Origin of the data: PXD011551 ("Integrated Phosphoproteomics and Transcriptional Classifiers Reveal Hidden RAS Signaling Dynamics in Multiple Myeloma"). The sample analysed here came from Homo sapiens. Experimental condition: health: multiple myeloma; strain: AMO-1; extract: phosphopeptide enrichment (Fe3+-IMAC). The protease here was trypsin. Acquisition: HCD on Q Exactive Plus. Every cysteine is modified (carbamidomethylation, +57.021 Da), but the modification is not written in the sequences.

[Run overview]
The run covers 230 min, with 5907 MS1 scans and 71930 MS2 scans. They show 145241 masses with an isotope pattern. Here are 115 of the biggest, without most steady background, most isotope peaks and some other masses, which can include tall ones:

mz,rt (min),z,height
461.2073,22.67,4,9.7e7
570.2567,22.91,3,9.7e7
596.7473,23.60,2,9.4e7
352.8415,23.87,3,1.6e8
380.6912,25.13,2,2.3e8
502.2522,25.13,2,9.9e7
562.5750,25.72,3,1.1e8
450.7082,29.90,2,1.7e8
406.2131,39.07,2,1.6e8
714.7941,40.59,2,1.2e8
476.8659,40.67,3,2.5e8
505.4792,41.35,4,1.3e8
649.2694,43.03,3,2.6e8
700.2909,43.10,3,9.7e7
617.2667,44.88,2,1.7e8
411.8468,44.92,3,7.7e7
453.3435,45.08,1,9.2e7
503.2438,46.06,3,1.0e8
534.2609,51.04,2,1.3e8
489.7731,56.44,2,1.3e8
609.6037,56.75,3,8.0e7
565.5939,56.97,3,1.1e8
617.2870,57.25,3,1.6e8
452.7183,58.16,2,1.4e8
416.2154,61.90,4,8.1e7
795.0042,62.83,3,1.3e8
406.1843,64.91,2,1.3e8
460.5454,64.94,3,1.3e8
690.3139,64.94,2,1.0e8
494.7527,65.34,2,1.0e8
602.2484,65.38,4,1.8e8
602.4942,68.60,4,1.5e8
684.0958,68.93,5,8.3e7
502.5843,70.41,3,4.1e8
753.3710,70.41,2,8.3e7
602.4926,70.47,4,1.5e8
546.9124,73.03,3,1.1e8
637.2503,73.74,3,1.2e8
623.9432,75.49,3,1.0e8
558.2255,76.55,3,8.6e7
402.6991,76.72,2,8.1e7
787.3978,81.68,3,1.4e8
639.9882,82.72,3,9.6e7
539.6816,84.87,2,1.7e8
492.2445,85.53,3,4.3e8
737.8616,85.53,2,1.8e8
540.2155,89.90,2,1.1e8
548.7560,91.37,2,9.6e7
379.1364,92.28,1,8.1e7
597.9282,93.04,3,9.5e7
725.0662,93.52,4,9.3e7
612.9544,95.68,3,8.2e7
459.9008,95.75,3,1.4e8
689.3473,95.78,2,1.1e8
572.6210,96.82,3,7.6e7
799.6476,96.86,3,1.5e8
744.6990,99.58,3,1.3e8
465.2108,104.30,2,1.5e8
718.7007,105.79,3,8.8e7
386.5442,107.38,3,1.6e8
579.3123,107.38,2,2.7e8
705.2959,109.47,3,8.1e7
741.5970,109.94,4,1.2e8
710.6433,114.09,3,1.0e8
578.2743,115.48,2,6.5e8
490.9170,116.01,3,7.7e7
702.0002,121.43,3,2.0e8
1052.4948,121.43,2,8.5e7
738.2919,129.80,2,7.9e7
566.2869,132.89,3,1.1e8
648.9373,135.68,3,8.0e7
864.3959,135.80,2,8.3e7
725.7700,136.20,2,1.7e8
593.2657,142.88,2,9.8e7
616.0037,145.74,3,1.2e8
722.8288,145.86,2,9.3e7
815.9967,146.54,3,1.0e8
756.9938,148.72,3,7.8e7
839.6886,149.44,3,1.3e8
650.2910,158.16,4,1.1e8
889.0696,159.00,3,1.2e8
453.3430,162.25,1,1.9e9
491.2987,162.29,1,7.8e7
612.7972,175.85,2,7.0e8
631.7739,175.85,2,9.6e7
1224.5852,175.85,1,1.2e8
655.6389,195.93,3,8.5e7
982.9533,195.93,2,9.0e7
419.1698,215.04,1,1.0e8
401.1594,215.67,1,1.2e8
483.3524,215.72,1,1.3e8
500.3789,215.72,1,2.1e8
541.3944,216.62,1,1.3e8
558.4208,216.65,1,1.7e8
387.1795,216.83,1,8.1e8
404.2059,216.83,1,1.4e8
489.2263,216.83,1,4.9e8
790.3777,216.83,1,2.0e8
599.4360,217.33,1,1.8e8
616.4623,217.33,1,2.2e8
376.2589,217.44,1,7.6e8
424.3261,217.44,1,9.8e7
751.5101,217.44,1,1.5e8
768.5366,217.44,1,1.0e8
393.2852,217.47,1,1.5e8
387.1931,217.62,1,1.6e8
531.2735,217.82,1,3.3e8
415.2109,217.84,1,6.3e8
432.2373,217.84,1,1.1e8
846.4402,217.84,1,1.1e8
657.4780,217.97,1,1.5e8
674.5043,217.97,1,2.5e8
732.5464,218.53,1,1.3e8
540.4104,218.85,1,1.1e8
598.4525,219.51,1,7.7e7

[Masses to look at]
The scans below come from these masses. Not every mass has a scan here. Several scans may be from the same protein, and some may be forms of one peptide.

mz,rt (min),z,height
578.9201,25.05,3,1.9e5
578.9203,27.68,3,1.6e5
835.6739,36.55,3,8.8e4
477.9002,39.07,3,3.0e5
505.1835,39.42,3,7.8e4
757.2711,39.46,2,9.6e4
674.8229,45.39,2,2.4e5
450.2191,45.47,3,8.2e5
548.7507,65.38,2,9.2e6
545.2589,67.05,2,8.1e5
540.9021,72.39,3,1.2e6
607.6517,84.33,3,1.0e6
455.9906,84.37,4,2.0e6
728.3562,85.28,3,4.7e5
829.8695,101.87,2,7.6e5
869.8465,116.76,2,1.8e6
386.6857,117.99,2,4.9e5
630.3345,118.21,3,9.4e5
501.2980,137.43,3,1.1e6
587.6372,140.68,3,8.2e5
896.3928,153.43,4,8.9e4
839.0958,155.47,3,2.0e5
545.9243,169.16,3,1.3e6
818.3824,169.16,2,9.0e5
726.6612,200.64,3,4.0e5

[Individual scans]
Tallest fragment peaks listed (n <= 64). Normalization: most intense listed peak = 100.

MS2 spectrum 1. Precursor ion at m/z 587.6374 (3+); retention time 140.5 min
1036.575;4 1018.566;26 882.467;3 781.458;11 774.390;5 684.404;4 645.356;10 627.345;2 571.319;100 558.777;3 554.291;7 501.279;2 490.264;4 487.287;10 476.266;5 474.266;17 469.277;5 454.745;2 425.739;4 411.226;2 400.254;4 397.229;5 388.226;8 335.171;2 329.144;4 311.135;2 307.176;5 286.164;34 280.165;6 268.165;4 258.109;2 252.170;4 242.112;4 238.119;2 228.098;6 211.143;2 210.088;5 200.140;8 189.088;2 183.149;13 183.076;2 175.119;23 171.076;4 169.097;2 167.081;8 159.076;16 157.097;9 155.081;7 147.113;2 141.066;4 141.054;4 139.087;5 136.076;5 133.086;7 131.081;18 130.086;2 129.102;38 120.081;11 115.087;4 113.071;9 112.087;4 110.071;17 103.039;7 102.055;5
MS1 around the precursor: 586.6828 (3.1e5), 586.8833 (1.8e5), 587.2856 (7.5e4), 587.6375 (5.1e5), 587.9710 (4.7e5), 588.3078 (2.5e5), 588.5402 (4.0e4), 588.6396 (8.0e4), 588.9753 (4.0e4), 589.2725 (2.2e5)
Top candidate: ASSTAKVPAS(ph)PLPGLER
Match confidence: secure
Not ruled out: none
Protein: Serine/threonine-protein kinase MARK2 (MARK2, Q7KZI7)
Matched peaks:
immonium E: 102.055
immonium R-NH3: 112.087
a(2): 131.081
b(2)-H2O: 141.066
int(PG): 155.081
b(2): 159.076
int(PA): 169.097
int(ST-H2O): 171.076
y(1): 175.119
int(PL-CO): 183.149
int(ST): 189.088
int(AK): 200.140
int(PL): 211.143
b(3)-H2O: 228.098
int(VPA): 268.165
y(5)²⁺: 286.164
b(4)-H2O: 329.144
int(TAKV): 400.254
y(8)-H3PO4²⁺: 425.739
y(4): 474.266
b(11)-H3PO4²⁺: 490.264
y(5)-NH3: 554.291
y(10)²⁺: 558.777
y(5): 571.319
b(7)-H2O: 627.345
b(7): 645.356
y(6): 684.404
y(7): 781.458
b(10)-H3PO4: 882.467
y(10)-H3PO4: 1018.566

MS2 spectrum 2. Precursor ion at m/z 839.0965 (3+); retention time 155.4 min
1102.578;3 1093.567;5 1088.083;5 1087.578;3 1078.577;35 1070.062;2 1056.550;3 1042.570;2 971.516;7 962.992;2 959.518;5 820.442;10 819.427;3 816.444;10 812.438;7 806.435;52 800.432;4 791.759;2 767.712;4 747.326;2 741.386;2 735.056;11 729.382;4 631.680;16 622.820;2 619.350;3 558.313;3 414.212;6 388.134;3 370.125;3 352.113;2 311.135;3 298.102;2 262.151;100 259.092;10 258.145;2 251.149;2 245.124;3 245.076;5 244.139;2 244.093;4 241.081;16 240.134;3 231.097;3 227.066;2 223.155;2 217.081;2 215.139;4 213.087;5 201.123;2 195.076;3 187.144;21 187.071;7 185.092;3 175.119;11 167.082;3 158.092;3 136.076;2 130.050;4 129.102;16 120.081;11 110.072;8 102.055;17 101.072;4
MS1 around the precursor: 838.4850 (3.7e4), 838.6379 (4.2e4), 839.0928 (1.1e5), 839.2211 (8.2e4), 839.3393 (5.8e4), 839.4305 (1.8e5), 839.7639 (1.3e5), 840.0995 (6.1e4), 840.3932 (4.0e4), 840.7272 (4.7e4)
Top candidate: TLPSGS(ph)PRPGQLERPTSLALDSR
Match confidence: uncertain
Not ruled out: TLPS(ph)GSPRPGQLERPTSLALDSR [outside chance]
The site of the modification is ambiguous.
Protein: Unconventional myosin-IXb (MYO9B, Q13459)
Matched peaks under the best match:
immonium Q: 101.072
immonium E: 102.055
y(1)-NH3: 158.092
int(PS-H2O): 167.082
y(1): 175.119
int(PS): 185.092
a(2): 187.144
int(SL): 201.123
b(2): 215.139
y(2)-H2O: 244.139
y(2)-NH3: 245.124
y(2): 262.151
y(10)²⁺: 558.313
y(21)³⁺: 767.712
parent-H3PO4³⁺: 806.435
y(15)²⁺: 820.442
y(9): 959.518
b(20)²⁺: 1070.062
b(21)-H3PO4²⁺: 1078.577

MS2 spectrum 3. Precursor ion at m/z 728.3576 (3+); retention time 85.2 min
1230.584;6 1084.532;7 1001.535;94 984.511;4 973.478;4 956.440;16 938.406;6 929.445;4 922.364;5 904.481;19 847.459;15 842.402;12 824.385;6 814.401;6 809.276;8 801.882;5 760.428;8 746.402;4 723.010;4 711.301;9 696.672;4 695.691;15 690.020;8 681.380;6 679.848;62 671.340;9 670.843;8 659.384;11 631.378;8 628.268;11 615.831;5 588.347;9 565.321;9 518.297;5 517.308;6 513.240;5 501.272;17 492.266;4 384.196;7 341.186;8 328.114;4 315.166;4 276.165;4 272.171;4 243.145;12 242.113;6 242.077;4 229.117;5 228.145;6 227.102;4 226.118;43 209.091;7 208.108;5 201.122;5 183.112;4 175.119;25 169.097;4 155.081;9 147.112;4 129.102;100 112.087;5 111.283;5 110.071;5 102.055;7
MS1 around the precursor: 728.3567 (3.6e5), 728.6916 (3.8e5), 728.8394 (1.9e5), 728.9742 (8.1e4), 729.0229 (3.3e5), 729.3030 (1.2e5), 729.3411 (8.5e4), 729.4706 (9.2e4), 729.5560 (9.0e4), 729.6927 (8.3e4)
Top candidate: RASS(ph)EDTLNKPGSTAASGVVR
Match confidence: uncertain
Not ruled out: RAS(ph)SEDTLNKPGSTAASGVVR [uncertain]
The site of the modification is ambiguous.
Protein: Cytospin-B (SPECC1, Q5M775)
Matched peaks under the best match:
immonium E: 102.055
immonium R-NH3: 112.087
int(PG): 155.081
y(1): 175.119
b(2): 228.145
int(PGS): 242.113
int(NK): 243.145
int(ASGV): 315.166
b(4)-H3PO4: 384.196
y(11)-H2O²⁺: 492.266
y(11)²⁺: 501.272
b(5)-H3PO4: 513.240
y(5): 517.308
y(12)²⁺: 565.321
y(6): 588.347
b(6)-H3PO4: 628.268
y(7): 659.384
parent-H3PO4³⁺: 695.691
y(8): 760.428
b(7)-H2O: 809.276
b(8)-H3PO4: 842.402
y(9): 847.459
y(10): 904.481
b(8)-H2O: 922.364
b(9)-H3PO4: 956.440
y(11)-NH3: 984.511
y(11): 1001.535
b(10)-H3PO4: 1084.532

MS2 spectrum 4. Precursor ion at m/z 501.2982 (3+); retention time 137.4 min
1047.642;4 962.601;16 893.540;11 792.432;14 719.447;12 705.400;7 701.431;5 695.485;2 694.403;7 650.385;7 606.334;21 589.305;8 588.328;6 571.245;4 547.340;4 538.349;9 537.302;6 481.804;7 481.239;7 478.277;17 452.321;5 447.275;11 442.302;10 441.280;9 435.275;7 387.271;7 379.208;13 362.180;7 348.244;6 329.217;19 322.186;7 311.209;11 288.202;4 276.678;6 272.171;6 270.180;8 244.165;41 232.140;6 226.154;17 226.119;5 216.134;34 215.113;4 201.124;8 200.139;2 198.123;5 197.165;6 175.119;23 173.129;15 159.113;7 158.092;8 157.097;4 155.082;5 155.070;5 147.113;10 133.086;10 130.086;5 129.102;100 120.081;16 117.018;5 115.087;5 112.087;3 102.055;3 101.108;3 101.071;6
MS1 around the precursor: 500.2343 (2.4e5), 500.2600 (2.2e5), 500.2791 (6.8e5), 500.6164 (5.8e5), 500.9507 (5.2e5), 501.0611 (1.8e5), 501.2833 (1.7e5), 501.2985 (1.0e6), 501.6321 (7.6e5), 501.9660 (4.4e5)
Top candidate: LSKIPST(ph)PKLIPK
Match confidence: favoured
Not ruled out: LSKIPS(ph)TPKLIPK [outside chance]
The site of the modification is ambiguous.
Protein: Echinoderm microtubule-associated protein-like 4 (EML4, Q9HC35)
Matched peaks under the best match:
immonium K: 101.108
y(1)-H2O: 129.102
y(1)-NH3: 130.086
y(1): 147.113
a(2): 173.129
b(2): 201.124
y(2)-H2O: 226.154
y(2): 244.165
b(5)²⁺: 270.180
b(3)-H2O: 311.209
b(3): 329.217
y(6)²⁺: 348.244
b(4): 442.302
y(4)-H2O: 452.321
y(9)-H3PO4²⁺: 481.804
y(10)-H3PO4²⁺: 538.349
y(6): 695.485
y(9)-H3PO4: 962.601
b(10)-H3PO4: 1047.642

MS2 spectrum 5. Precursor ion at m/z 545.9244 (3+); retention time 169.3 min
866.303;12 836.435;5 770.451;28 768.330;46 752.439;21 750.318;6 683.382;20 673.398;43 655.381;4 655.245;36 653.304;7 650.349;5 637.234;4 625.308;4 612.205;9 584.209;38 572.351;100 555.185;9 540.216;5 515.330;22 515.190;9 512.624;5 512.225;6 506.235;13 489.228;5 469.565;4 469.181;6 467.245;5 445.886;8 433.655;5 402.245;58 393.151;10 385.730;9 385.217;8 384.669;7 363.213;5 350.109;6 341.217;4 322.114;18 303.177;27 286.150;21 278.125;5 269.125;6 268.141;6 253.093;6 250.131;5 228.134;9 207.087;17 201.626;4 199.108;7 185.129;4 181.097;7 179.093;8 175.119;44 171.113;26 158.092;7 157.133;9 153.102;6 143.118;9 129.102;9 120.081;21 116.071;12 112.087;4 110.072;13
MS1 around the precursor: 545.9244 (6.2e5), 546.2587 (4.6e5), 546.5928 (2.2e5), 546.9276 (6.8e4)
Top candidate: IAS(ph)HDFDPTGLVQR
Match confidence: secure
Not ruled out: none
Protein: a variant or close relative of Rho guanine nucleotide exchange factor 12 (ARHGEF12, Q9NZN5)
Matched peaks:
immonium H: 110.072
immonium R-NH3: 112.087
immonium F: 120.081
int(GL-CO): 143.118
a(2): 157.133
y(1)-NH3: 158.092
int(GL): 171.113
y(1): 175.119
int(PT-H2O): 181.097
b(2): 185.129
int(PT): 199.108
y(3)²⁺: 201.626
int(VQ): 228.134
int(HD): 253.093
y(2)-NH3: 286.150
y(2): 303.177
int(LVQ): 341.217
b(7)-H3PO4²⁺: 384.669
y(3)-NH3: 385.217
y(7)²⁺: 385.730
y(3): 402.245
b(7)²⁺: 433.655
b(5)-H3PO4: 506.235
b(10)-H3PO4²⁺: 512.225
int(HDFD): 515.190
y(4): 515.330
y(5): 572.351
b(6)-H3PO4: 653.304
y(6): 673.398
y(7)-H2O: 752.439
b(7)-H3PO4: 768.330
y(7): 770.451
b(7): 866.303

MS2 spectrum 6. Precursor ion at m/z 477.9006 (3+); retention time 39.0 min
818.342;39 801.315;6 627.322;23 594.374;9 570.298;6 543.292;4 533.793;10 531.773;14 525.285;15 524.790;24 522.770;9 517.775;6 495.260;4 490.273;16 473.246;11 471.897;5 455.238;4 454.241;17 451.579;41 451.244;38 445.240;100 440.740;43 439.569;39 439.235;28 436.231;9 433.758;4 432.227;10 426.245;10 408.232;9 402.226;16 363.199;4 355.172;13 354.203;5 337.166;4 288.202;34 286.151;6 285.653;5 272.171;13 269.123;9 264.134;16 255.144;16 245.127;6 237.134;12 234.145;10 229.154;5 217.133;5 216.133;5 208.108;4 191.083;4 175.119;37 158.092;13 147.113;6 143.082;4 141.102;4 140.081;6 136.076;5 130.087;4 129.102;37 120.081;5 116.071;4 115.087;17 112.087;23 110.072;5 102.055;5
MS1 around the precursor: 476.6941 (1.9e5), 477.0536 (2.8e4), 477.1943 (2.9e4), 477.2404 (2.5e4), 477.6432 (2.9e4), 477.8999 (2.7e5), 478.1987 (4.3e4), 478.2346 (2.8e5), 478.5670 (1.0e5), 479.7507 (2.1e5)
Top candidate: ERS(ph)VPRGPSNPR
Match confidence: secure
Not ruled out: none
Protein: Cytospin-B (SPECC1, Q5M775)
Matched peaks:
a(1): 102.055
immonium R-NH3: 112.087
y(1)-NH3: 158.092
y(1): 175.119
y(2)-NH3: 255.144
b(2)-NH3: 269.123
y(2): 272.171
y(5)²⁺: 285.653
b(2): 286.151
b(6)-H3PO4²⁺: 354.203
b(3)-H3PO4: 355.172
int(PRGP): 408.232
y(8)-NH3²⁺: 432.227
y(8)²⁺: 440.740
parent-H3PO4³⁺: 445.240
b(4)-H3PO4: 454.241
y(4)-H2O: 455.238
parent-H2O³⁺: 471.897
y(4): 473.246
y(9)²⁺: 490.273
y(10)-H3PO4²⁺: 524.790
b(10)-H3PO4²⁺: 531.773
y(5): 570.298
y(6): 627.322

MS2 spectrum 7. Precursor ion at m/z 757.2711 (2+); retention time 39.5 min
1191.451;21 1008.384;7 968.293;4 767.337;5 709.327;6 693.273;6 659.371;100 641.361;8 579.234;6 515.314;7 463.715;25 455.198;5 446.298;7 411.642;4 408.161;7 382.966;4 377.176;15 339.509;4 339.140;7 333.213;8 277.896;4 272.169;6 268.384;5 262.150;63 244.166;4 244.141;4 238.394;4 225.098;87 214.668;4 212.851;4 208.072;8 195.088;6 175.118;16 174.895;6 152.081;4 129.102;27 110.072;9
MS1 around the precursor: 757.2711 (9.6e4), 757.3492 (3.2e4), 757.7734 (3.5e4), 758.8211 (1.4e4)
Top candidate: SHNS(ph)WENSDDSR
Match confidence: secure
Not ruled out: none
Protein: Echinoderm microtubule-associated protein-like 4 (EML4, Q9HC35)
Matched peaks:
immonium H: 110.072
y(1): 175.118
b(2): 225.098
y(2)-H2O: 244.141
y(2): 262.150
b(3): 339.140
y(3): 377.176
b(4)-H3PO4: 408.161
y(5): 579.234
y(6): 693.273
y(10)-H3PO4: 1191.451

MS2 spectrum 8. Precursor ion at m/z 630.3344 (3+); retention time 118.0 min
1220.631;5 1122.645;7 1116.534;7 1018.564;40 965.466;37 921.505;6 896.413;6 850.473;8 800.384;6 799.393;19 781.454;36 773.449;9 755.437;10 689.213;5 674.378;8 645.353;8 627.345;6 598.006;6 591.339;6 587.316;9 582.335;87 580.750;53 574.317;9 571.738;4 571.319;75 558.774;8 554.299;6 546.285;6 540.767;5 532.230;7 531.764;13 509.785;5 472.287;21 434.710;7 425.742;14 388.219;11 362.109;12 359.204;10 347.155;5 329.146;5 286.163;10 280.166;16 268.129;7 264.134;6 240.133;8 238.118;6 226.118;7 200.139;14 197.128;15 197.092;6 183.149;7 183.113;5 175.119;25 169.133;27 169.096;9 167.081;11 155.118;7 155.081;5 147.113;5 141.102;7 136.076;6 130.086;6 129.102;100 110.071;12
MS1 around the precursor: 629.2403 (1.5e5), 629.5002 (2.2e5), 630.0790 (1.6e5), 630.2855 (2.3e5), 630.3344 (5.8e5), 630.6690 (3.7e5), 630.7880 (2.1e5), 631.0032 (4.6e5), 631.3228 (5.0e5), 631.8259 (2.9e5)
Against scan 1, this peptide measures about 128.09 Da heavier. Shared peaks include scan 1's y(1), y(5), y(5)²⁺, y(7) and y(10)²⁺. Shifted by that mass: scan 1's b(7) to 773.449 (b(8) here).
Top candidate: KASSTAKVPAS(ph)PLPGLER
Match confidence: secure
Not ruled out: none
Protein: Serine/threonine-protein kinase MARK2 (MARK2, Q7KZI7)
Matched peaks:
y(1): 175.119
b(2)-NH3: 183.113
b(2): 200.139
y(5)²⁺: 286.163
int(ASST): 347.155
int(STAK): 388.219
y(8)-H3PO4²⁺: 425.742
y(10)-H3PO4²⁺: 509.785
b(6): 546.285
y(5)-NH3: 554.299
y(10)²⁺: 558.774
y(5): 571.319
b(7): 674.378
b(8)-H2O: 755.437
b(8): 773.449
y(7): 781.454
y(8)-H3PO4: 850.473
y(9)-H3PO4: 921.505
y(10)-H3PO4: 1018.564
y(10): 1116.534

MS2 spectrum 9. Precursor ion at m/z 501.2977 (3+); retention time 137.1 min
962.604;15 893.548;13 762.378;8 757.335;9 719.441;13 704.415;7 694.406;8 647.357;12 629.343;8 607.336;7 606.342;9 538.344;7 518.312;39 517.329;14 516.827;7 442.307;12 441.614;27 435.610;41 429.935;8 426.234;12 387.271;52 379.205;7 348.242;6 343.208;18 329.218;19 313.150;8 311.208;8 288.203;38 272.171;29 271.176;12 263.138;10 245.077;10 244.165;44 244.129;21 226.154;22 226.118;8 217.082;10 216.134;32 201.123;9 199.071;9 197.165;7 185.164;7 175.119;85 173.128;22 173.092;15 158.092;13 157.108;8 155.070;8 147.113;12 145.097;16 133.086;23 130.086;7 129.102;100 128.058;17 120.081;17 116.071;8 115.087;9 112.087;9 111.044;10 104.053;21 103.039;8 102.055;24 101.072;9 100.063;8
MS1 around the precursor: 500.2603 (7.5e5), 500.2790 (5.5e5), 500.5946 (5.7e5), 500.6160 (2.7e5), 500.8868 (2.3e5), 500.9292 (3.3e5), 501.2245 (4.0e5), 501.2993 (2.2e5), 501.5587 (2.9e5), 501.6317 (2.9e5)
Top candidate: LSKIPST(ph)PKLIPK
Match confidence: favoured
Not ruled out: LSKIPS(ph)TPKLIPK [outside chance]
The site of the modification is ambiguous.
Protein: Echinoderm microtubule-associated protein-like 4 (EML4, Q9HC35)
Matched peaks under the best match:
y(1)-H2O: 129.102
y(1)-NH3: 130.086
y(1): 147.113
a(2): 173.128
b(2): 201.123
y(2)-H2O: 226.154
y(2): 244.165
b(3)-H2O: 311.208
b(3): 329.218
y(6)²⁺: 348.242
b(4): 442.307
y(10)-H3PO4²⁺: 538.344
y(9)-H3PO4: 962.604

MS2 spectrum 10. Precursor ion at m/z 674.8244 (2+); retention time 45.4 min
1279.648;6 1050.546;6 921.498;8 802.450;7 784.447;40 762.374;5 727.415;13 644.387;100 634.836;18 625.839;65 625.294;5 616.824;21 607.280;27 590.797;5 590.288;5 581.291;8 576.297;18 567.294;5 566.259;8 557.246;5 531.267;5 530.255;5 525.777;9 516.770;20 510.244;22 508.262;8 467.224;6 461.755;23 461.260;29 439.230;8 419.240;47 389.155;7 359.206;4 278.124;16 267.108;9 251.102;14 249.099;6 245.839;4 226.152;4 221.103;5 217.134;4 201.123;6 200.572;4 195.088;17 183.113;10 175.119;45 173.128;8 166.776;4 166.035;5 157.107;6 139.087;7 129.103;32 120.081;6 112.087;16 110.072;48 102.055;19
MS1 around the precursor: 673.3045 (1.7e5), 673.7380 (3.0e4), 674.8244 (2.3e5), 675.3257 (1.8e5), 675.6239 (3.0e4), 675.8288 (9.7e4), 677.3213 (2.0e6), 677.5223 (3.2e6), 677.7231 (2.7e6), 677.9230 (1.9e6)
Top candidate: VTEHGT(ph)PKPFR
Match confidence: secure
Not ruled out: none
Protein: Rho guanine nucleotide exchange factor 12 (ARHGEF12, Q9NZN5)
Matched peaks:
immonium E: 102.055
immonium H: 110.072
immonium R-NH3: 112.087
immonium F: 120.081
y(1)-H2O: 157.107
a(2): 173.128
y(1): 175.119
b(2)-H2O: 183.113
int(HG): 195.088
b(2): 201.123
int(PK): 226.152
int(EH-H2O): 249.099
int(EH): 267.108
y(3): 419.240
a(4): 439.230
y(8)-H3PO4²⁺: 461.260
b(4): 467.224
y(8)²⁺: 510.244
y(9)-H3PO4²⁺: 525.777
y(10)-H3PO4²⁺: 576.297
b(6)-H3PO4: 607.280
y(10)²⁺: 625.294
parent-H3PO4²⁺: 625.839
y(5): 644.387
y(7)-H3PO4: 784.447
y(8)-H3PO4: 921.498
y(9)-H3PO4: 1050.546

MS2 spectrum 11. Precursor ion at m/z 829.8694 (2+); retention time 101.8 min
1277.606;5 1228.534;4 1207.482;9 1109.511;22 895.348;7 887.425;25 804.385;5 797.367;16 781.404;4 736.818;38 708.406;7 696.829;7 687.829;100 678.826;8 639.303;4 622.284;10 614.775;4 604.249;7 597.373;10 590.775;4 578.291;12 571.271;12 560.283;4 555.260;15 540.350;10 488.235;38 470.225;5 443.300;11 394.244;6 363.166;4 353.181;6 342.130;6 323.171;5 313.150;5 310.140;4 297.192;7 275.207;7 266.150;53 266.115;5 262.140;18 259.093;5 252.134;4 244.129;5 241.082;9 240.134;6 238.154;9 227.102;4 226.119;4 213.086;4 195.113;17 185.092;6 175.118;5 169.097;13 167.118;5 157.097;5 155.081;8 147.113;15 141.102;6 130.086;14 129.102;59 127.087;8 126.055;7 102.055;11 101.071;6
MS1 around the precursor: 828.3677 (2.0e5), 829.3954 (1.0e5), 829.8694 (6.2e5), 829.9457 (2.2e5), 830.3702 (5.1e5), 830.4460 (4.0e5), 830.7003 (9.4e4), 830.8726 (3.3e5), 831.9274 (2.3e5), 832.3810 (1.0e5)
Top candidate: VSPPAPGSAPET(ph)PEDK
Match confidence: secure
Not ruled out: none
Protein: Unconventional myosin-IXb (MYO9B, Q13459)
Matched peaks:
immonium E: 102.055
int(PG-CO): 127.087
y(1)-H2O: 129.102
y(1)-NH3: 130.086
y(1): 147.113
int(PG): 155.081
int(SP-CO): 157.097
int(PP-CO): 167.118
b(2)-H2O: 169.097
int(SP): 185.092
int(PP): 195.113
int(APG): 226.119
int(PE): 227.102
y(2)-H2O: 244.129
y(2): 262.140
b(3)-H2O: 266.150
int(APGS): 313.150
int(PAPG): 323.171
int(PED): 342.130
int(SPPA): 353.181
y(4)-H2O: 470.225
y(4): 488.235
y(11)-H3PO4²⁺: 555.260
y(5)-H3PO4: 571.271
y(12)-H3PO4²⁺: 590.775
y(11)²⁺: 604.249
y(13)-H3PO4²⁺: 639.303
y(14)-H3PO4²⁺: 687.829
y(14)²⁺: 736.818
y(7)-H3PO4: 797.367
y(7): 895.348
y(11)-H3PO4: 1109.511
y(11): 1207.482
y(13)-H3PO4: 1277.606

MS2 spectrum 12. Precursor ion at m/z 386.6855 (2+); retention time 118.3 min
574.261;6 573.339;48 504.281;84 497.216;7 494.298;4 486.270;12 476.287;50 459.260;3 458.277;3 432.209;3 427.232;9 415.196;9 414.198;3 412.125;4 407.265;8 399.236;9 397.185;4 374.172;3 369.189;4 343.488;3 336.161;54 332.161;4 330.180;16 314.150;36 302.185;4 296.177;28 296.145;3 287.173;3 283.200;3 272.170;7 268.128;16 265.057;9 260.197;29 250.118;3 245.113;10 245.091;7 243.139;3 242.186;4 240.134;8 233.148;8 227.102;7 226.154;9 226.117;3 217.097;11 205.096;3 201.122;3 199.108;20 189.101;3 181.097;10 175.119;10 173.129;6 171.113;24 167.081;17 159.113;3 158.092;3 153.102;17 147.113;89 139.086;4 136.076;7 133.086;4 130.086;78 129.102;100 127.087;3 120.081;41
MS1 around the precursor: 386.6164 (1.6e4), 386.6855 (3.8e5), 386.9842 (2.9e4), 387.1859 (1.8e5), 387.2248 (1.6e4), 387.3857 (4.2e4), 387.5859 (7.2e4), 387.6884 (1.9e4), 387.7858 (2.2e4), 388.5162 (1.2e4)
Top candidate: no peptide assigned

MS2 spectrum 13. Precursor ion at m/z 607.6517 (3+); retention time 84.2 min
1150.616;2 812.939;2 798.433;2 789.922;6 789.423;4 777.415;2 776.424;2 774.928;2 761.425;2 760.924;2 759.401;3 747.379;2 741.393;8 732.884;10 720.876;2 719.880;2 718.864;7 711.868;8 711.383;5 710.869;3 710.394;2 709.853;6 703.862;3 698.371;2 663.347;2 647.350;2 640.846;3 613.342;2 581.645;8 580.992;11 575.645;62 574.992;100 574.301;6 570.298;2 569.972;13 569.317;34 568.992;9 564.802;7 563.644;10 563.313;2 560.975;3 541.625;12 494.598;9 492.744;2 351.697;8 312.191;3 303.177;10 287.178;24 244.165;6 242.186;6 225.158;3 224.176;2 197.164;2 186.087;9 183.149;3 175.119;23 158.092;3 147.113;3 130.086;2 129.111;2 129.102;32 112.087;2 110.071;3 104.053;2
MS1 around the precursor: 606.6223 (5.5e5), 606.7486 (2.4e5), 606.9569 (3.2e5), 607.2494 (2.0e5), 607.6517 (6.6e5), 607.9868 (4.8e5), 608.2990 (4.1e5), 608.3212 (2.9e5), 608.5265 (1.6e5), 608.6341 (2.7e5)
Top candidate: KLS(ph)QRPTVEELRER
Match confidence: probable
Not ruled out: none
Protein: Phosphatase and actin regulator 1 (PHACTR1, Q9C0D0)
Matched peaks:
immonium R-NH3: 112.087
y(1)-NH3: 158.092
y(1): 175.119
b(2)-H2O: 224.176
b(2)-NH3: 225.158
b(2): 242.186
y(4)²⁺: 287.178
y(5)²⁺: 351.697
y(9)²⁺: 564.802
parent-H3PO4³⁺: 574.992
y(11)-NH3²⁺: 698.371
y(12)-H3PO4²⁺: 741.393
b(12)²⁺: 759.401
b(13)-H3PO4²⁺: 774.928
b(10)-H3PO4: 1150.616

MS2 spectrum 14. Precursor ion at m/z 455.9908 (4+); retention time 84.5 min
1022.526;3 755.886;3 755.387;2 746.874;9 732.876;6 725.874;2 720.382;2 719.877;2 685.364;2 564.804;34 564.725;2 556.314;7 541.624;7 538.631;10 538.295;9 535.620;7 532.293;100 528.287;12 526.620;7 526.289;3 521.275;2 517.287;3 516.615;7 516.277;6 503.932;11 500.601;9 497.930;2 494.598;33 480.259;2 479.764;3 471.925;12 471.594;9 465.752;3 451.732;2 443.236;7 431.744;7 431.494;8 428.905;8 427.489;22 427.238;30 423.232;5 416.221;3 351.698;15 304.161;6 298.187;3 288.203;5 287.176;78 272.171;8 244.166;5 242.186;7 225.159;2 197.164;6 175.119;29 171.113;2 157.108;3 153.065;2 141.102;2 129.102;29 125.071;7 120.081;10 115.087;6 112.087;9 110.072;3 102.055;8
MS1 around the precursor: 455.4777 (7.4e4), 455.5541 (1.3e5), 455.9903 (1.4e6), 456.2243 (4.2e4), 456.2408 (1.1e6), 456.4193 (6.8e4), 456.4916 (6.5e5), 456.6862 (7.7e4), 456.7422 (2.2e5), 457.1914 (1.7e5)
Same neutral mass as scan 13, in a different charge state and at about the same time. The peaks in common include that scan's b(2), y(1), y(4)²⁺, y(5)²⁺ and y(9)²⁺.
Top candidate: KLS(ph)QRPTVEELRER
Match confidence: secure
Not ruled out: none
Protein: Phosphatase and actin regulator 1 (PHACTR1, Q9C0D0)
Matched peaks:
immonium E: 102.055
immonium R-NH3: 112.087
y(1)-H2O: 157.108
y(1): 175.119
b(2)-NH3: 225.159
b(2): 242.186
y(4)²⁺: 287.176
b(5)-H3PO4²⁺: 298.187
y(2): 304.161
y(5)²⁺: 351.698
y(6)²⁺: 416.221
y(10)³⁺: 428.905
parent-H3PO4⁴⁺: 431.494
parent-H3PO4⁴⁺ iso1: 431.744
y(3)-NH3: 443.236
parent-NH3⁴⁺: 451.732
y(7)²⁺: 465.752
y(11)³⁺: 471.594
y(11)³⁺ iso1: 471.925
y(8)²⁺: 516.277
y(4)-NH3: 556.314
y(9)²⁺: 564.804
y(5)-NH3: 685.364

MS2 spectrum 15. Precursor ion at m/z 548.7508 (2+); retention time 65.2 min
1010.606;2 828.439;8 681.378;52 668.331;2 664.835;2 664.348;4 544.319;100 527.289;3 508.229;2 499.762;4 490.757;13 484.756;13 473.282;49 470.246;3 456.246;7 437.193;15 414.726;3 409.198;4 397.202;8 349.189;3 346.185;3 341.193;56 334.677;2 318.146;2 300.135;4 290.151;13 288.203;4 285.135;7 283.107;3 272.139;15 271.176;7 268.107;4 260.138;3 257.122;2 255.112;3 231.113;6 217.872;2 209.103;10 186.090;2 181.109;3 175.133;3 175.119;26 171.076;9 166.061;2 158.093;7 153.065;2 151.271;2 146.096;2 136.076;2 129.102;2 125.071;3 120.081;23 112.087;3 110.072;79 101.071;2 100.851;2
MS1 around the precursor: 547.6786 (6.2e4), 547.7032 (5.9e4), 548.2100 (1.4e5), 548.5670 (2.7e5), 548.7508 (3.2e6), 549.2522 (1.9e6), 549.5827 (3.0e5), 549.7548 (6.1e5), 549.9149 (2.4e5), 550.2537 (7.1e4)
Top candidate: ST(ph)FHAGQLR
Match confidence: favoured
Not ruled out: S(ph)TFHAGQLR [outside chance]
The site of the modification is ambiguous.
Protein: Serine/threonine-protein kinase MARK2 (MARK2, Q7KZI7)
Matched peaks under the best match:
immonium Q: 101.071
immonium H: 110.072
immonium R-NH3: 112.087
immonium F: 120.081
y(1)-NH3: 158.093
b(2)-H3PO4: 171.076
y(1): 175.119
int(HA-CO): 181.109
int(HA): 209.103
int(AGQ): 257.122
y(2)-NH3: 271.176
int(FH): 285.135
y(2): 288.203
b(3)-H3PO4: 318.146
y(6)²⁺: 341.193
y(7)²⁺: 414.726
y(8)-H3PO4²⁺: 456.246
y(4): 473.282
parent-H3PO4²⁺: 499.762
y(5)-NH3: 527.289
y(5): 544.319
y(6)-NH3: 664.348
y(6): 681.378
y(7): 828.439

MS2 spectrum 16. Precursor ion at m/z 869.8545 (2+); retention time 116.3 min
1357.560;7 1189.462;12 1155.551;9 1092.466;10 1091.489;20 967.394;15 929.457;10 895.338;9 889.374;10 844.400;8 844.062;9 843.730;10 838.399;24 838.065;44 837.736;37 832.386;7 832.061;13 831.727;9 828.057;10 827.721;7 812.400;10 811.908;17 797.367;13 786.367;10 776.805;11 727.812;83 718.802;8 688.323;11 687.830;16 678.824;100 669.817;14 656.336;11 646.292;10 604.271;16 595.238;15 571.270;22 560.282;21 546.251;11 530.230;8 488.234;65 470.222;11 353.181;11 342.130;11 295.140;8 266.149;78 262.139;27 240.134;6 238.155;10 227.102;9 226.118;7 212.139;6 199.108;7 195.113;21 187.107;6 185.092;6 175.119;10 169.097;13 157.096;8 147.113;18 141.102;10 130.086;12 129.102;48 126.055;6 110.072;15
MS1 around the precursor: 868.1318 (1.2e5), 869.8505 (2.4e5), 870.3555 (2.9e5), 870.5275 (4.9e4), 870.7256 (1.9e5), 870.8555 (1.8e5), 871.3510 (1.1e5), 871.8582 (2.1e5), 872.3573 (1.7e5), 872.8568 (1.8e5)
Against scan 11, the neutral mass is about 79.97 Da heavier. Recurring here: that scan's y(1), y(2), y(4) and y(7). Shifted by that mass, divided by the ion's charge: that scan's y(14)²⁺ to 776.805.
Top candidate: VSPPAPGS(ph)APET(ph)PEDK
Match confidence: secure
Not ruled out: none
Protein: Unconventional myosin-IXb (MYO9B, Q13459)
Matched peaks:
y(1)-H2O: 129.102
y(1)-NH3: 130.086
y(1): 147.113
b(2)-H2O: 169.097
b(2): 187.107
int(APG): 226.118
y(2): 262.139
b(3)-H2O: 266.149
int(PED): 342.130
int(SPPA): 353.181
y(4)-H2O: 470.222
y(4): 488.234
y(5)-H3PO4: 571.270
y(11)-H3PO4²⁺: 595.238
y(14)-H3PO4²⁺: 727.812
y(14)²⁺: 776.805
y(7)-H3PO4: 797.367
y(7): 895.338
y(13)-H3PO4: 1357.560

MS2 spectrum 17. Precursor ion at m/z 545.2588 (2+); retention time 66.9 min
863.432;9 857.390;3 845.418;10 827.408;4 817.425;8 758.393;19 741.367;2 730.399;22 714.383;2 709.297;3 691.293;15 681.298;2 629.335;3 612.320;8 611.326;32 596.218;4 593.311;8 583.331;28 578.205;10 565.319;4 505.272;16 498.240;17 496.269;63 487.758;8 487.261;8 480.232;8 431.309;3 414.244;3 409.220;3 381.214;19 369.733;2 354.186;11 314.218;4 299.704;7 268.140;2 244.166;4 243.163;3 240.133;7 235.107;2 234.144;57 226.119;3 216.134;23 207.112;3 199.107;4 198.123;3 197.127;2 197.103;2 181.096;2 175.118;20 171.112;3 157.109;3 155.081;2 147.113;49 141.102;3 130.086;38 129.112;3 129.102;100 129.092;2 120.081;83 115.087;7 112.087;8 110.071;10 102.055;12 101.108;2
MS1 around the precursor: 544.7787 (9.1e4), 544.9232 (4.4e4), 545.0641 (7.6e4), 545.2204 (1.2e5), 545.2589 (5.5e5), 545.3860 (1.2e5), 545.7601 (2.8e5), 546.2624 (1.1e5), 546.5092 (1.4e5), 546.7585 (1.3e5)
Top candidate: RGAS(ph)GSIFSK
Match confidence: secure
Not ruled out: none
Protein: Serine/threonine-protein kinase MARK2 (MARK2, Q7KZI7)
Matched peaks:
immonium K: 101.108
immonium R-NH3: 112.087
immonium F: 120.081
y(1)-H2O: 129.102
a(1): 129.112
y(1)-NH3: 130.086
y(1): 147.113
b(2)-NH3: 197.103
int(FS-CO): 207.112
y(2)-H2O: 216.134
y(2): 234.144
int(FS): 235.107
b(3)-NH3: 268.140
b(4)-H3PO4: 354.186
y(3): 381.214
parent-H3PO4²⁺: 496.269
b(6)-H3PO4: 498.240
b(6)-H2O: 578.205
b(6): 596.218
b(7)-H3PO4: 611.326
b(7)-H2O: 691.293
b(7): 709.297
b(8)-H3PO4: 758.393
b(9)-H3PO4: 845.418

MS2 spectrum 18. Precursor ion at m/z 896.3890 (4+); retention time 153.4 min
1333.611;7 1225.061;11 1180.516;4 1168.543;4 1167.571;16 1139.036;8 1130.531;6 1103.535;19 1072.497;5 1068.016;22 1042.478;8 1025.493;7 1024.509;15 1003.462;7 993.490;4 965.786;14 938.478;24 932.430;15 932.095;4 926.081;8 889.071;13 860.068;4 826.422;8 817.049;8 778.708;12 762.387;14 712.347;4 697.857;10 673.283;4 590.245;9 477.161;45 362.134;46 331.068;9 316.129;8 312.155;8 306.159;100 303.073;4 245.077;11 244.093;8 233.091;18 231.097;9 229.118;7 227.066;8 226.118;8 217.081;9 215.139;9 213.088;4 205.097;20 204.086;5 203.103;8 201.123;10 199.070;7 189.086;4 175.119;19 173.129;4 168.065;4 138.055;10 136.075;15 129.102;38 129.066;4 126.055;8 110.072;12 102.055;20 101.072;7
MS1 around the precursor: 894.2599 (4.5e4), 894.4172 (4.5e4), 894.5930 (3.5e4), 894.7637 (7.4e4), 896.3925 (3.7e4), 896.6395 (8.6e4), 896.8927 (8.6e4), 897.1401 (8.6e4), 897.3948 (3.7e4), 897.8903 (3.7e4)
Top candidate: S(ph)YEDLTESEDGAASGDSHKEGTRGPPPLPTDMR
Match confidence: secure
Not ruled out: none
Protein: Vacuolar fusion protein MON1 homolog A (MON1A, Q86VX9)
Matched peaks:
int(GA-CO): 101.072
immonium E: 102.055
immonium H: 110.072
int(GA): 129.066
immonium Y: 136.075
y(1): 175.119
int(ES-CO): 189.086
int(ES-H2O): 199.070
int(DL-CO): 201.123
int(TE-CO): 203.103
int(TE-H2O): 213.088
int(LT): 215.139
int(ES): 217.081
int(ED-H2O): 227.066
int(DL): 229.118
int(TE): 231.097
b(2)-H3PO4: 233.091
int(DGA): 244.093
int(ED): 245.077
a(2): 303.073
y(2): 306.159
b(2): 331.068
b(3)-H3PO4: 362.134
b(4)-H3PO4: 477.161
b(5)-H3PO4: 590.245
y(13)²⁺: 697.857
y(20)³⁺: 712.347
y(14)²⁺: 762.387
y(23)³⁺: 778.708
y(24)³⁺: 817.049
y(15)²⁺: 826.422
y(25)³⁺: 860.068
y(26)³⁺: 889.071
y(27)³⁺: 932.095
y(17)²⁺: 938.478
y(28)³⁺: 965.786
y(29)³⁺: 1003.462
y(19)²⁺: 1024.509
y(20)²⁺: 1068.016
y(21)²⁺: 1103.535
y(22)-NH3²⁺: 1130.531
y(22)²⁺: 1139.036
y(23)²⁺: 1167.571
y(24)²⁺: 1225.061

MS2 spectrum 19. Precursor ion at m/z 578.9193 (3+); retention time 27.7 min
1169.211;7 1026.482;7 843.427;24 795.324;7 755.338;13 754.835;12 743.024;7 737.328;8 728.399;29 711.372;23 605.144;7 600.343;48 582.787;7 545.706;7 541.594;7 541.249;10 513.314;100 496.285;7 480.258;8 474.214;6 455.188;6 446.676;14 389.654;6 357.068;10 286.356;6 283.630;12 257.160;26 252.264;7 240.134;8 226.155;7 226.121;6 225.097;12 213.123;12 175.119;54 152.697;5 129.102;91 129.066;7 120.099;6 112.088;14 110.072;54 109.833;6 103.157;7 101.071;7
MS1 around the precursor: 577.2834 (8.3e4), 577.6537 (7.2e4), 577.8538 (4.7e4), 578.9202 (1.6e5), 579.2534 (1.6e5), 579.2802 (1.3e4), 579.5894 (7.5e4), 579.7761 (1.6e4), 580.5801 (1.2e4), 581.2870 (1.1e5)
Top candidate: KEESHS(ph)NDQSPQIR
Match confidence: probable
Not ruled out: KEES(ph)HSNDQSPQIR [outside chance]
The site of the modification is ambiguous.
Protein: Echinoderm microtubule-associated protein-like 4 (EML4, Q9HC35)
Matched peaks under the best match:
immonium Q: 101.071
immonium H: 110.072
immonium R-NH3: 112.088
y(1): 175.119
int(SH): 225.097
b(2)-H2O: 240.134
y(4)²⁺: 257.160
b(8)-H3PO4²⁺: 455.188
b(4): 474.214
y(4)-NH3: 496.285
y(4): 513.314
y(5): 600.343
y(6)-NH3: 711.372
y(6): 728.399
y(13)-H3PO4²⁺: 754.835
y(13)-H3PO4²⁺ iso1: 755.338
y(13)-NH3²⁺: 795.324
y(7): 843.427
y(9)-H3PO4: 1026.482

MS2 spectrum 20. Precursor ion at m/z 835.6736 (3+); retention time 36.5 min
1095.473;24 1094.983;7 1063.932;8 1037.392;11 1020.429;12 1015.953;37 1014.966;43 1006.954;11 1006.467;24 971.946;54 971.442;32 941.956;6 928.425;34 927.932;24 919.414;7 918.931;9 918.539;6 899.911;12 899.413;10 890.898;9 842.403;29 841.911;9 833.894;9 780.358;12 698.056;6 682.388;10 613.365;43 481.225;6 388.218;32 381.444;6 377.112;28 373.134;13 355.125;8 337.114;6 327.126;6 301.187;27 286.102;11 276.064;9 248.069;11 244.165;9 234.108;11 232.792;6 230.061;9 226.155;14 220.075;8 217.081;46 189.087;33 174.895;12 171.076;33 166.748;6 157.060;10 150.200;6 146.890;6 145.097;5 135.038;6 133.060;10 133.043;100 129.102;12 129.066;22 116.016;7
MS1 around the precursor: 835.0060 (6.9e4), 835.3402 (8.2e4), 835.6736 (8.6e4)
Top candidate: TDCSSGDASRPSSDNADS(ph)PKSGPK via the M+2 peak
Match confidence: secure
Not ruled out: none
Protein: Rho guanine nucleotide exchange factor 12 (ARHGEF12, Q9NZN5)
Matched peaks:
y(1)-H2O: 129.102
immonium C(cam): 133.043
a(2): 189.087
b(2): 217.081
y(2)-H2O: 226.155
y(2): 244.165
y(3): 301.187
b(3): 377.112
y(4): 388.218
y(6): 613.365
y(7)-H3PO4: 682.388
y(7): 780.358
y(17)-H3PO4²⁺: 841.911
y(17)²⁺: 890.898
y(18)-H3PO4²⁺: 899.413
y(18)-H3PO4²⁺ iso1: 899.911
y(19)-H3PO4²⁺: 927.932
y(20)-H3PO4²⁺: 971.442
y(20)-H3PO4²⁺ iso1: 971.946
y(21)-H3PO4²⁺: 1014.966
y(20)²⁺: 1020.429
b(10): 1037.392
y(22)-H3PO4²⁺: 1094.983

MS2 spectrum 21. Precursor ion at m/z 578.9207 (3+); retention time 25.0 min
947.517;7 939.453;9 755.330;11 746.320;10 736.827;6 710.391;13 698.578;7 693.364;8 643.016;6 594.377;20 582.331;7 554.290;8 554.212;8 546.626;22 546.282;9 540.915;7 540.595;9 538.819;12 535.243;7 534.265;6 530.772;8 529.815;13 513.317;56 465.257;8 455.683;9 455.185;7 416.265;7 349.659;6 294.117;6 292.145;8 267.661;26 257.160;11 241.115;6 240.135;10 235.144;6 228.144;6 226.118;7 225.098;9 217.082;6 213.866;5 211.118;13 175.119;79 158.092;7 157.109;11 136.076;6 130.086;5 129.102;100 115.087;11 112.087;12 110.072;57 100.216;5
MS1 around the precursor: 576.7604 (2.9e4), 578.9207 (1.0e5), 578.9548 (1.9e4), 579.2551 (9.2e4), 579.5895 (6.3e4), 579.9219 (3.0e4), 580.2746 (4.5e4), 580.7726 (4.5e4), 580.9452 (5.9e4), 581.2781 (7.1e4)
Same precursor as scan 19, but 3 min earlier. A modification may sit on another residue here, which would move the fragments between the two sites. Shared peaks include scan 19's y(1), y(4) and y(4)²⁺.
Top candidate: KEESHSNDQS(ph)PQIR
Match confidence: probable
Not ruled out: none
Protein: Echinoderm microtubule-associated protein-like 4 (EML4, Q9HC35)
Matched peaks:
immonium H: 110.072
immonium R-NH3: 112.087
y(1)-H2O: 157.109
y(1)-NH3: 158.092
y(1): 175.119
b(2)-H2O: 240.135
b(2)-NH3: 241.115
y(4)²⁺: 257.160
b(6)²⁺: 349.659
y(3): 416.265
b(8)-H2O²⁺: 455.185
b(8)-NH3²⁺: 455.683
y(4): 513.317
y(5)-H3PO4: 582.331
y(6)-H3PO4: 710.391
y(8)-H3PO4: 939.453

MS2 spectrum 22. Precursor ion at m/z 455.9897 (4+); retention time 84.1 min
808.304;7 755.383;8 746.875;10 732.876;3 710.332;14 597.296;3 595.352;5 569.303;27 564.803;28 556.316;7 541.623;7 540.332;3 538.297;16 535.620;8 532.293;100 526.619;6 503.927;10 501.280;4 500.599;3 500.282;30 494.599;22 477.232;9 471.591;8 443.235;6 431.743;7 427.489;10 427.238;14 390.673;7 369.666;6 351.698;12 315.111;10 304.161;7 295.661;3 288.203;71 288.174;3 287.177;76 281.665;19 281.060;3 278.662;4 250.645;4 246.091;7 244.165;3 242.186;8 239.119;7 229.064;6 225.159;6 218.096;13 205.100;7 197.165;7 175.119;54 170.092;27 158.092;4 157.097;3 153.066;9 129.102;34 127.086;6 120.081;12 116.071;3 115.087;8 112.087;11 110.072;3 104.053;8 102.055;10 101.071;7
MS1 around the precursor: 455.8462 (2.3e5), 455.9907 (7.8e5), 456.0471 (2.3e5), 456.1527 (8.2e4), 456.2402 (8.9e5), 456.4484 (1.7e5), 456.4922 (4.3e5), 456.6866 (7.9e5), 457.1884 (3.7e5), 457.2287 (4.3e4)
Same neutral mass as scan 13, at another charge and at about the same time. Shared peaks include that scan's b(2), y(1), y(4)²⁺, y(5)²⁺ and y(9)²⁺.
Top candidate: KLS(ph)QRPTVEELRER
Match confidence: secure
Not ruled out: none
Protein: Phosphatase and actin regulator 1 (PHACTR1, Q9C0D0)
Matched peaks:
immonium Q: 101.071
immonium E: 102.055
immonium R-NH3: 112.087
y(1)-NH3: 158.092
y(1): 175.119
b(2)-NH3: 225.159
b(2): 242.186
y(4)-NH3²⁺: 278.662
y(4)²⁺: 287.177
y(2): 304.161
y(5)²⁺: 351.698
y(3)-NH3: 443.235
y(11)³⁺: 471.591
y(4)-NH3: 556.316
y(9)²⁺: 564.803

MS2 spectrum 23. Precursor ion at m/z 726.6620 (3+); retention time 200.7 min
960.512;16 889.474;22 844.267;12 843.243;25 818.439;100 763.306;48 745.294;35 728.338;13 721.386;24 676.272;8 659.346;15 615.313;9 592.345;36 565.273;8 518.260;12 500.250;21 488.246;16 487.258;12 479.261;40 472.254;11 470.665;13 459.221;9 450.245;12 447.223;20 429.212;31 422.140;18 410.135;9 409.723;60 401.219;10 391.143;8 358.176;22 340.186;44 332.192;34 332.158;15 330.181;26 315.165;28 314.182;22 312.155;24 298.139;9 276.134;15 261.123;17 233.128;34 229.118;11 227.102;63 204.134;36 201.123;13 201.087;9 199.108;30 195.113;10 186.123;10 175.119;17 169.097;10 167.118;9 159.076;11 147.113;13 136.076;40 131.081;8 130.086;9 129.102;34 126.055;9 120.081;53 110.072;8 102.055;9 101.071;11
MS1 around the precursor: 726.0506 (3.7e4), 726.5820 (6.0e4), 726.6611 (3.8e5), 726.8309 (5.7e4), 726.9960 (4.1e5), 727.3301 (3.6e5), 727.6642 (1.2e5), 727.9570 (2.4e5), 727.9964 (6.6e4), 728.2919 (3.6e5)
Top candidate: LDT(ph)FCGSPPYAAPELFQGK
Match confidence: uncertain
Not ruled out: LDTFCGS(ph)PPYAAPELFQGK [uncertain]
The site of the modification is ambiguous.
Protein: Serine/threonine-protein kinase MARK2 (MARK2, Q7KZI7) (or a close relative)
Matched peaks under the best match:
immonium Q: 101.071
immonium E: 102.055
immonium F: 120.081
y(1)-H2O: 129.102
y(1)-NH3: 130.086
immonium Y: 136.076
y(1): 147.113
int(PP-CO): 167.118
int(AP): 169.097
y(2)-H2O: 186.123
int(PP): 195.113
int(PE-CO): 199.108
a(2): 201.123
y(2): 204.134
int(PE): 227.102
b(2): 229.118
int(PY-CO): 233.128
int(PY): 261.123
int(FQ): 276.134
int(APE): 298.139
b(3)-H3PO4: 312.155
y(3)-H2O: 314.182
y(3)-NH3: 315.165
int(PYA): 332.158
y(3): 332.192
int(PEL): 340.186
int(PPY): 358.176
y(7)²⁺: 409.723
b(3): 410.135
int(PPYA): 429.212
b(4)-H3PO4: 459.221
y(4): 479.261
int(PELF): 487.258
int(PPYAA): 500.250
int(ELFQ): 518.260
y(5): 592.345
int(PELFQ): 615.313
y(12)²⁺: 659.346
b(6)-H3PO4: 676.272
y(6): 721.386
b(7)-H3PO4: 763.306
y(7): 818.439
y(8): 889.474
y(9): 960.512

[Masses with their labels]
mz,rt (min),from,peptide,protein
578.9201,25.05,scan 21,KEESHSNDQS(ph)PQIR,EML4
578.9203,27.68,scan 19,KEESHS(ph)NDQSPQIR (site uncertain),EML4
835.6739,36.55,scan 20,TDCSSGDASRPSSDNADS(ph)PKSGPK via the M+2 peak,ARHGEF12
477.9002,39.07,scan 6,ERS(ph)VPRGPSNPR,SPECC1
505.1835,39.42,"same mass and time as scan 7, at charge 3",SHNS(ph)WENSDDSR,EML4
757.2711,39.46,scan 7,SHNS(ph)WENSDDSR,EML4
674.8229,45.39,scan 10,VTEHGT(ph)PKPFR,ARHGEF12
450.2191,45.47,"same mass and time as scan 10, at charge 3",VTEHGT(ph)PKPFR,ARHGEF12
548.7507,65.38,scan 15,ST(ph)FHAGQLR (site uncertain),MARK2
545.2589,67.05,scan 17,RGAS(ph)GSIFSK,MARK2
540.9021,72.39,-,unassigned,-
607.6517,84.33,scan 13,KLS(ph)QRPTVEELRER,PHACTR1
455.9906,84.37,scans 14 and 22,KLS(ph)QRPTVEELRER,PHACTR1
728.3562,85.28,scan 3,RASS(ph)EDTLNKPGSTAASGVVR (site uncertain),SPECC1
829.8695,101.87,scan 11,VSPPAPGSAPET(ph)PEDK,MYO9B
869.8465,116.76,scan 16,VSPPAPGS(ph)APET(ph)PEDK,MYO9B
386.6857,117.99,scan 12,unassigned,-
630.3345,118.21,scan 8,KASSTAKVPAS(ph)PLPGLER,MARK2
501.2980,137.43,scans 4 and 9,LSKIPST(ph)PKLIPK (site uncertain),EML4
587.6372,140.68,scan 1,ASSTAKVPAS(ph)PLPGLER,MARK2
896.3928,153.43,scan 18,S(ph)YEDLTESEDGAASGDSHKEGTRGPPPLPTDMR,MON1A
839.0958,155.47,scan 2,TLPSGS(ph)PRPGQLERPTSLALDSR (site uncertain),MYO9B
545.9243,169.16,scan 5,IAS(ph)HDFDPTGLVQR,a variant or close relative of ARHGEF12
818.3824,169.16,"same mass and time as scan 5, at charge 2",IAS(ph)HDFDPTGLVQR,a variant or close relative of ARHGEF12
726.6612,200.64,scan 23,LDT(ph)FCGSPPYAAPELFQGK (site uncertain),MARK2 (or a close relative)

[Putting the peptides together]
- Scans 1, 8, 15, 17 and 23: 5 peptides of Serine/threonine-protein kinase MARK2 (MARK2, Q7KZI7). These scans cover residues 206-224, 446-463, 595-603 and 628-637 of its 788 residues. 1 of the peptides could also come from a close relative.
- Scans 2, 11 and 16: 2 peptides of Unconventional myosin-IXb (MYO9B, Q13459). These scans cover residues 1237-1275 of its 2157 residues.
- Scans 3 and 6: 2 peptides of Cytospin-B (SPECC1, Q5M775). These scans cover residues 52-72 and 118-129 of its 1068 residues.
- Scans 4, 7, 9, 19 and 21: 3 peptides of Echinoderm microtubule-associated protein-like 4 (EML4, Q9HC35). These scans cover residues 129-142, 181-192 and 195-207 of its 981 residues.
- Scans 5, 10 and 20: 3 peptides of Rho guanine nucleotide exchange factor 12 (ARHGEF12, Q9NZN5) or of its close relatives.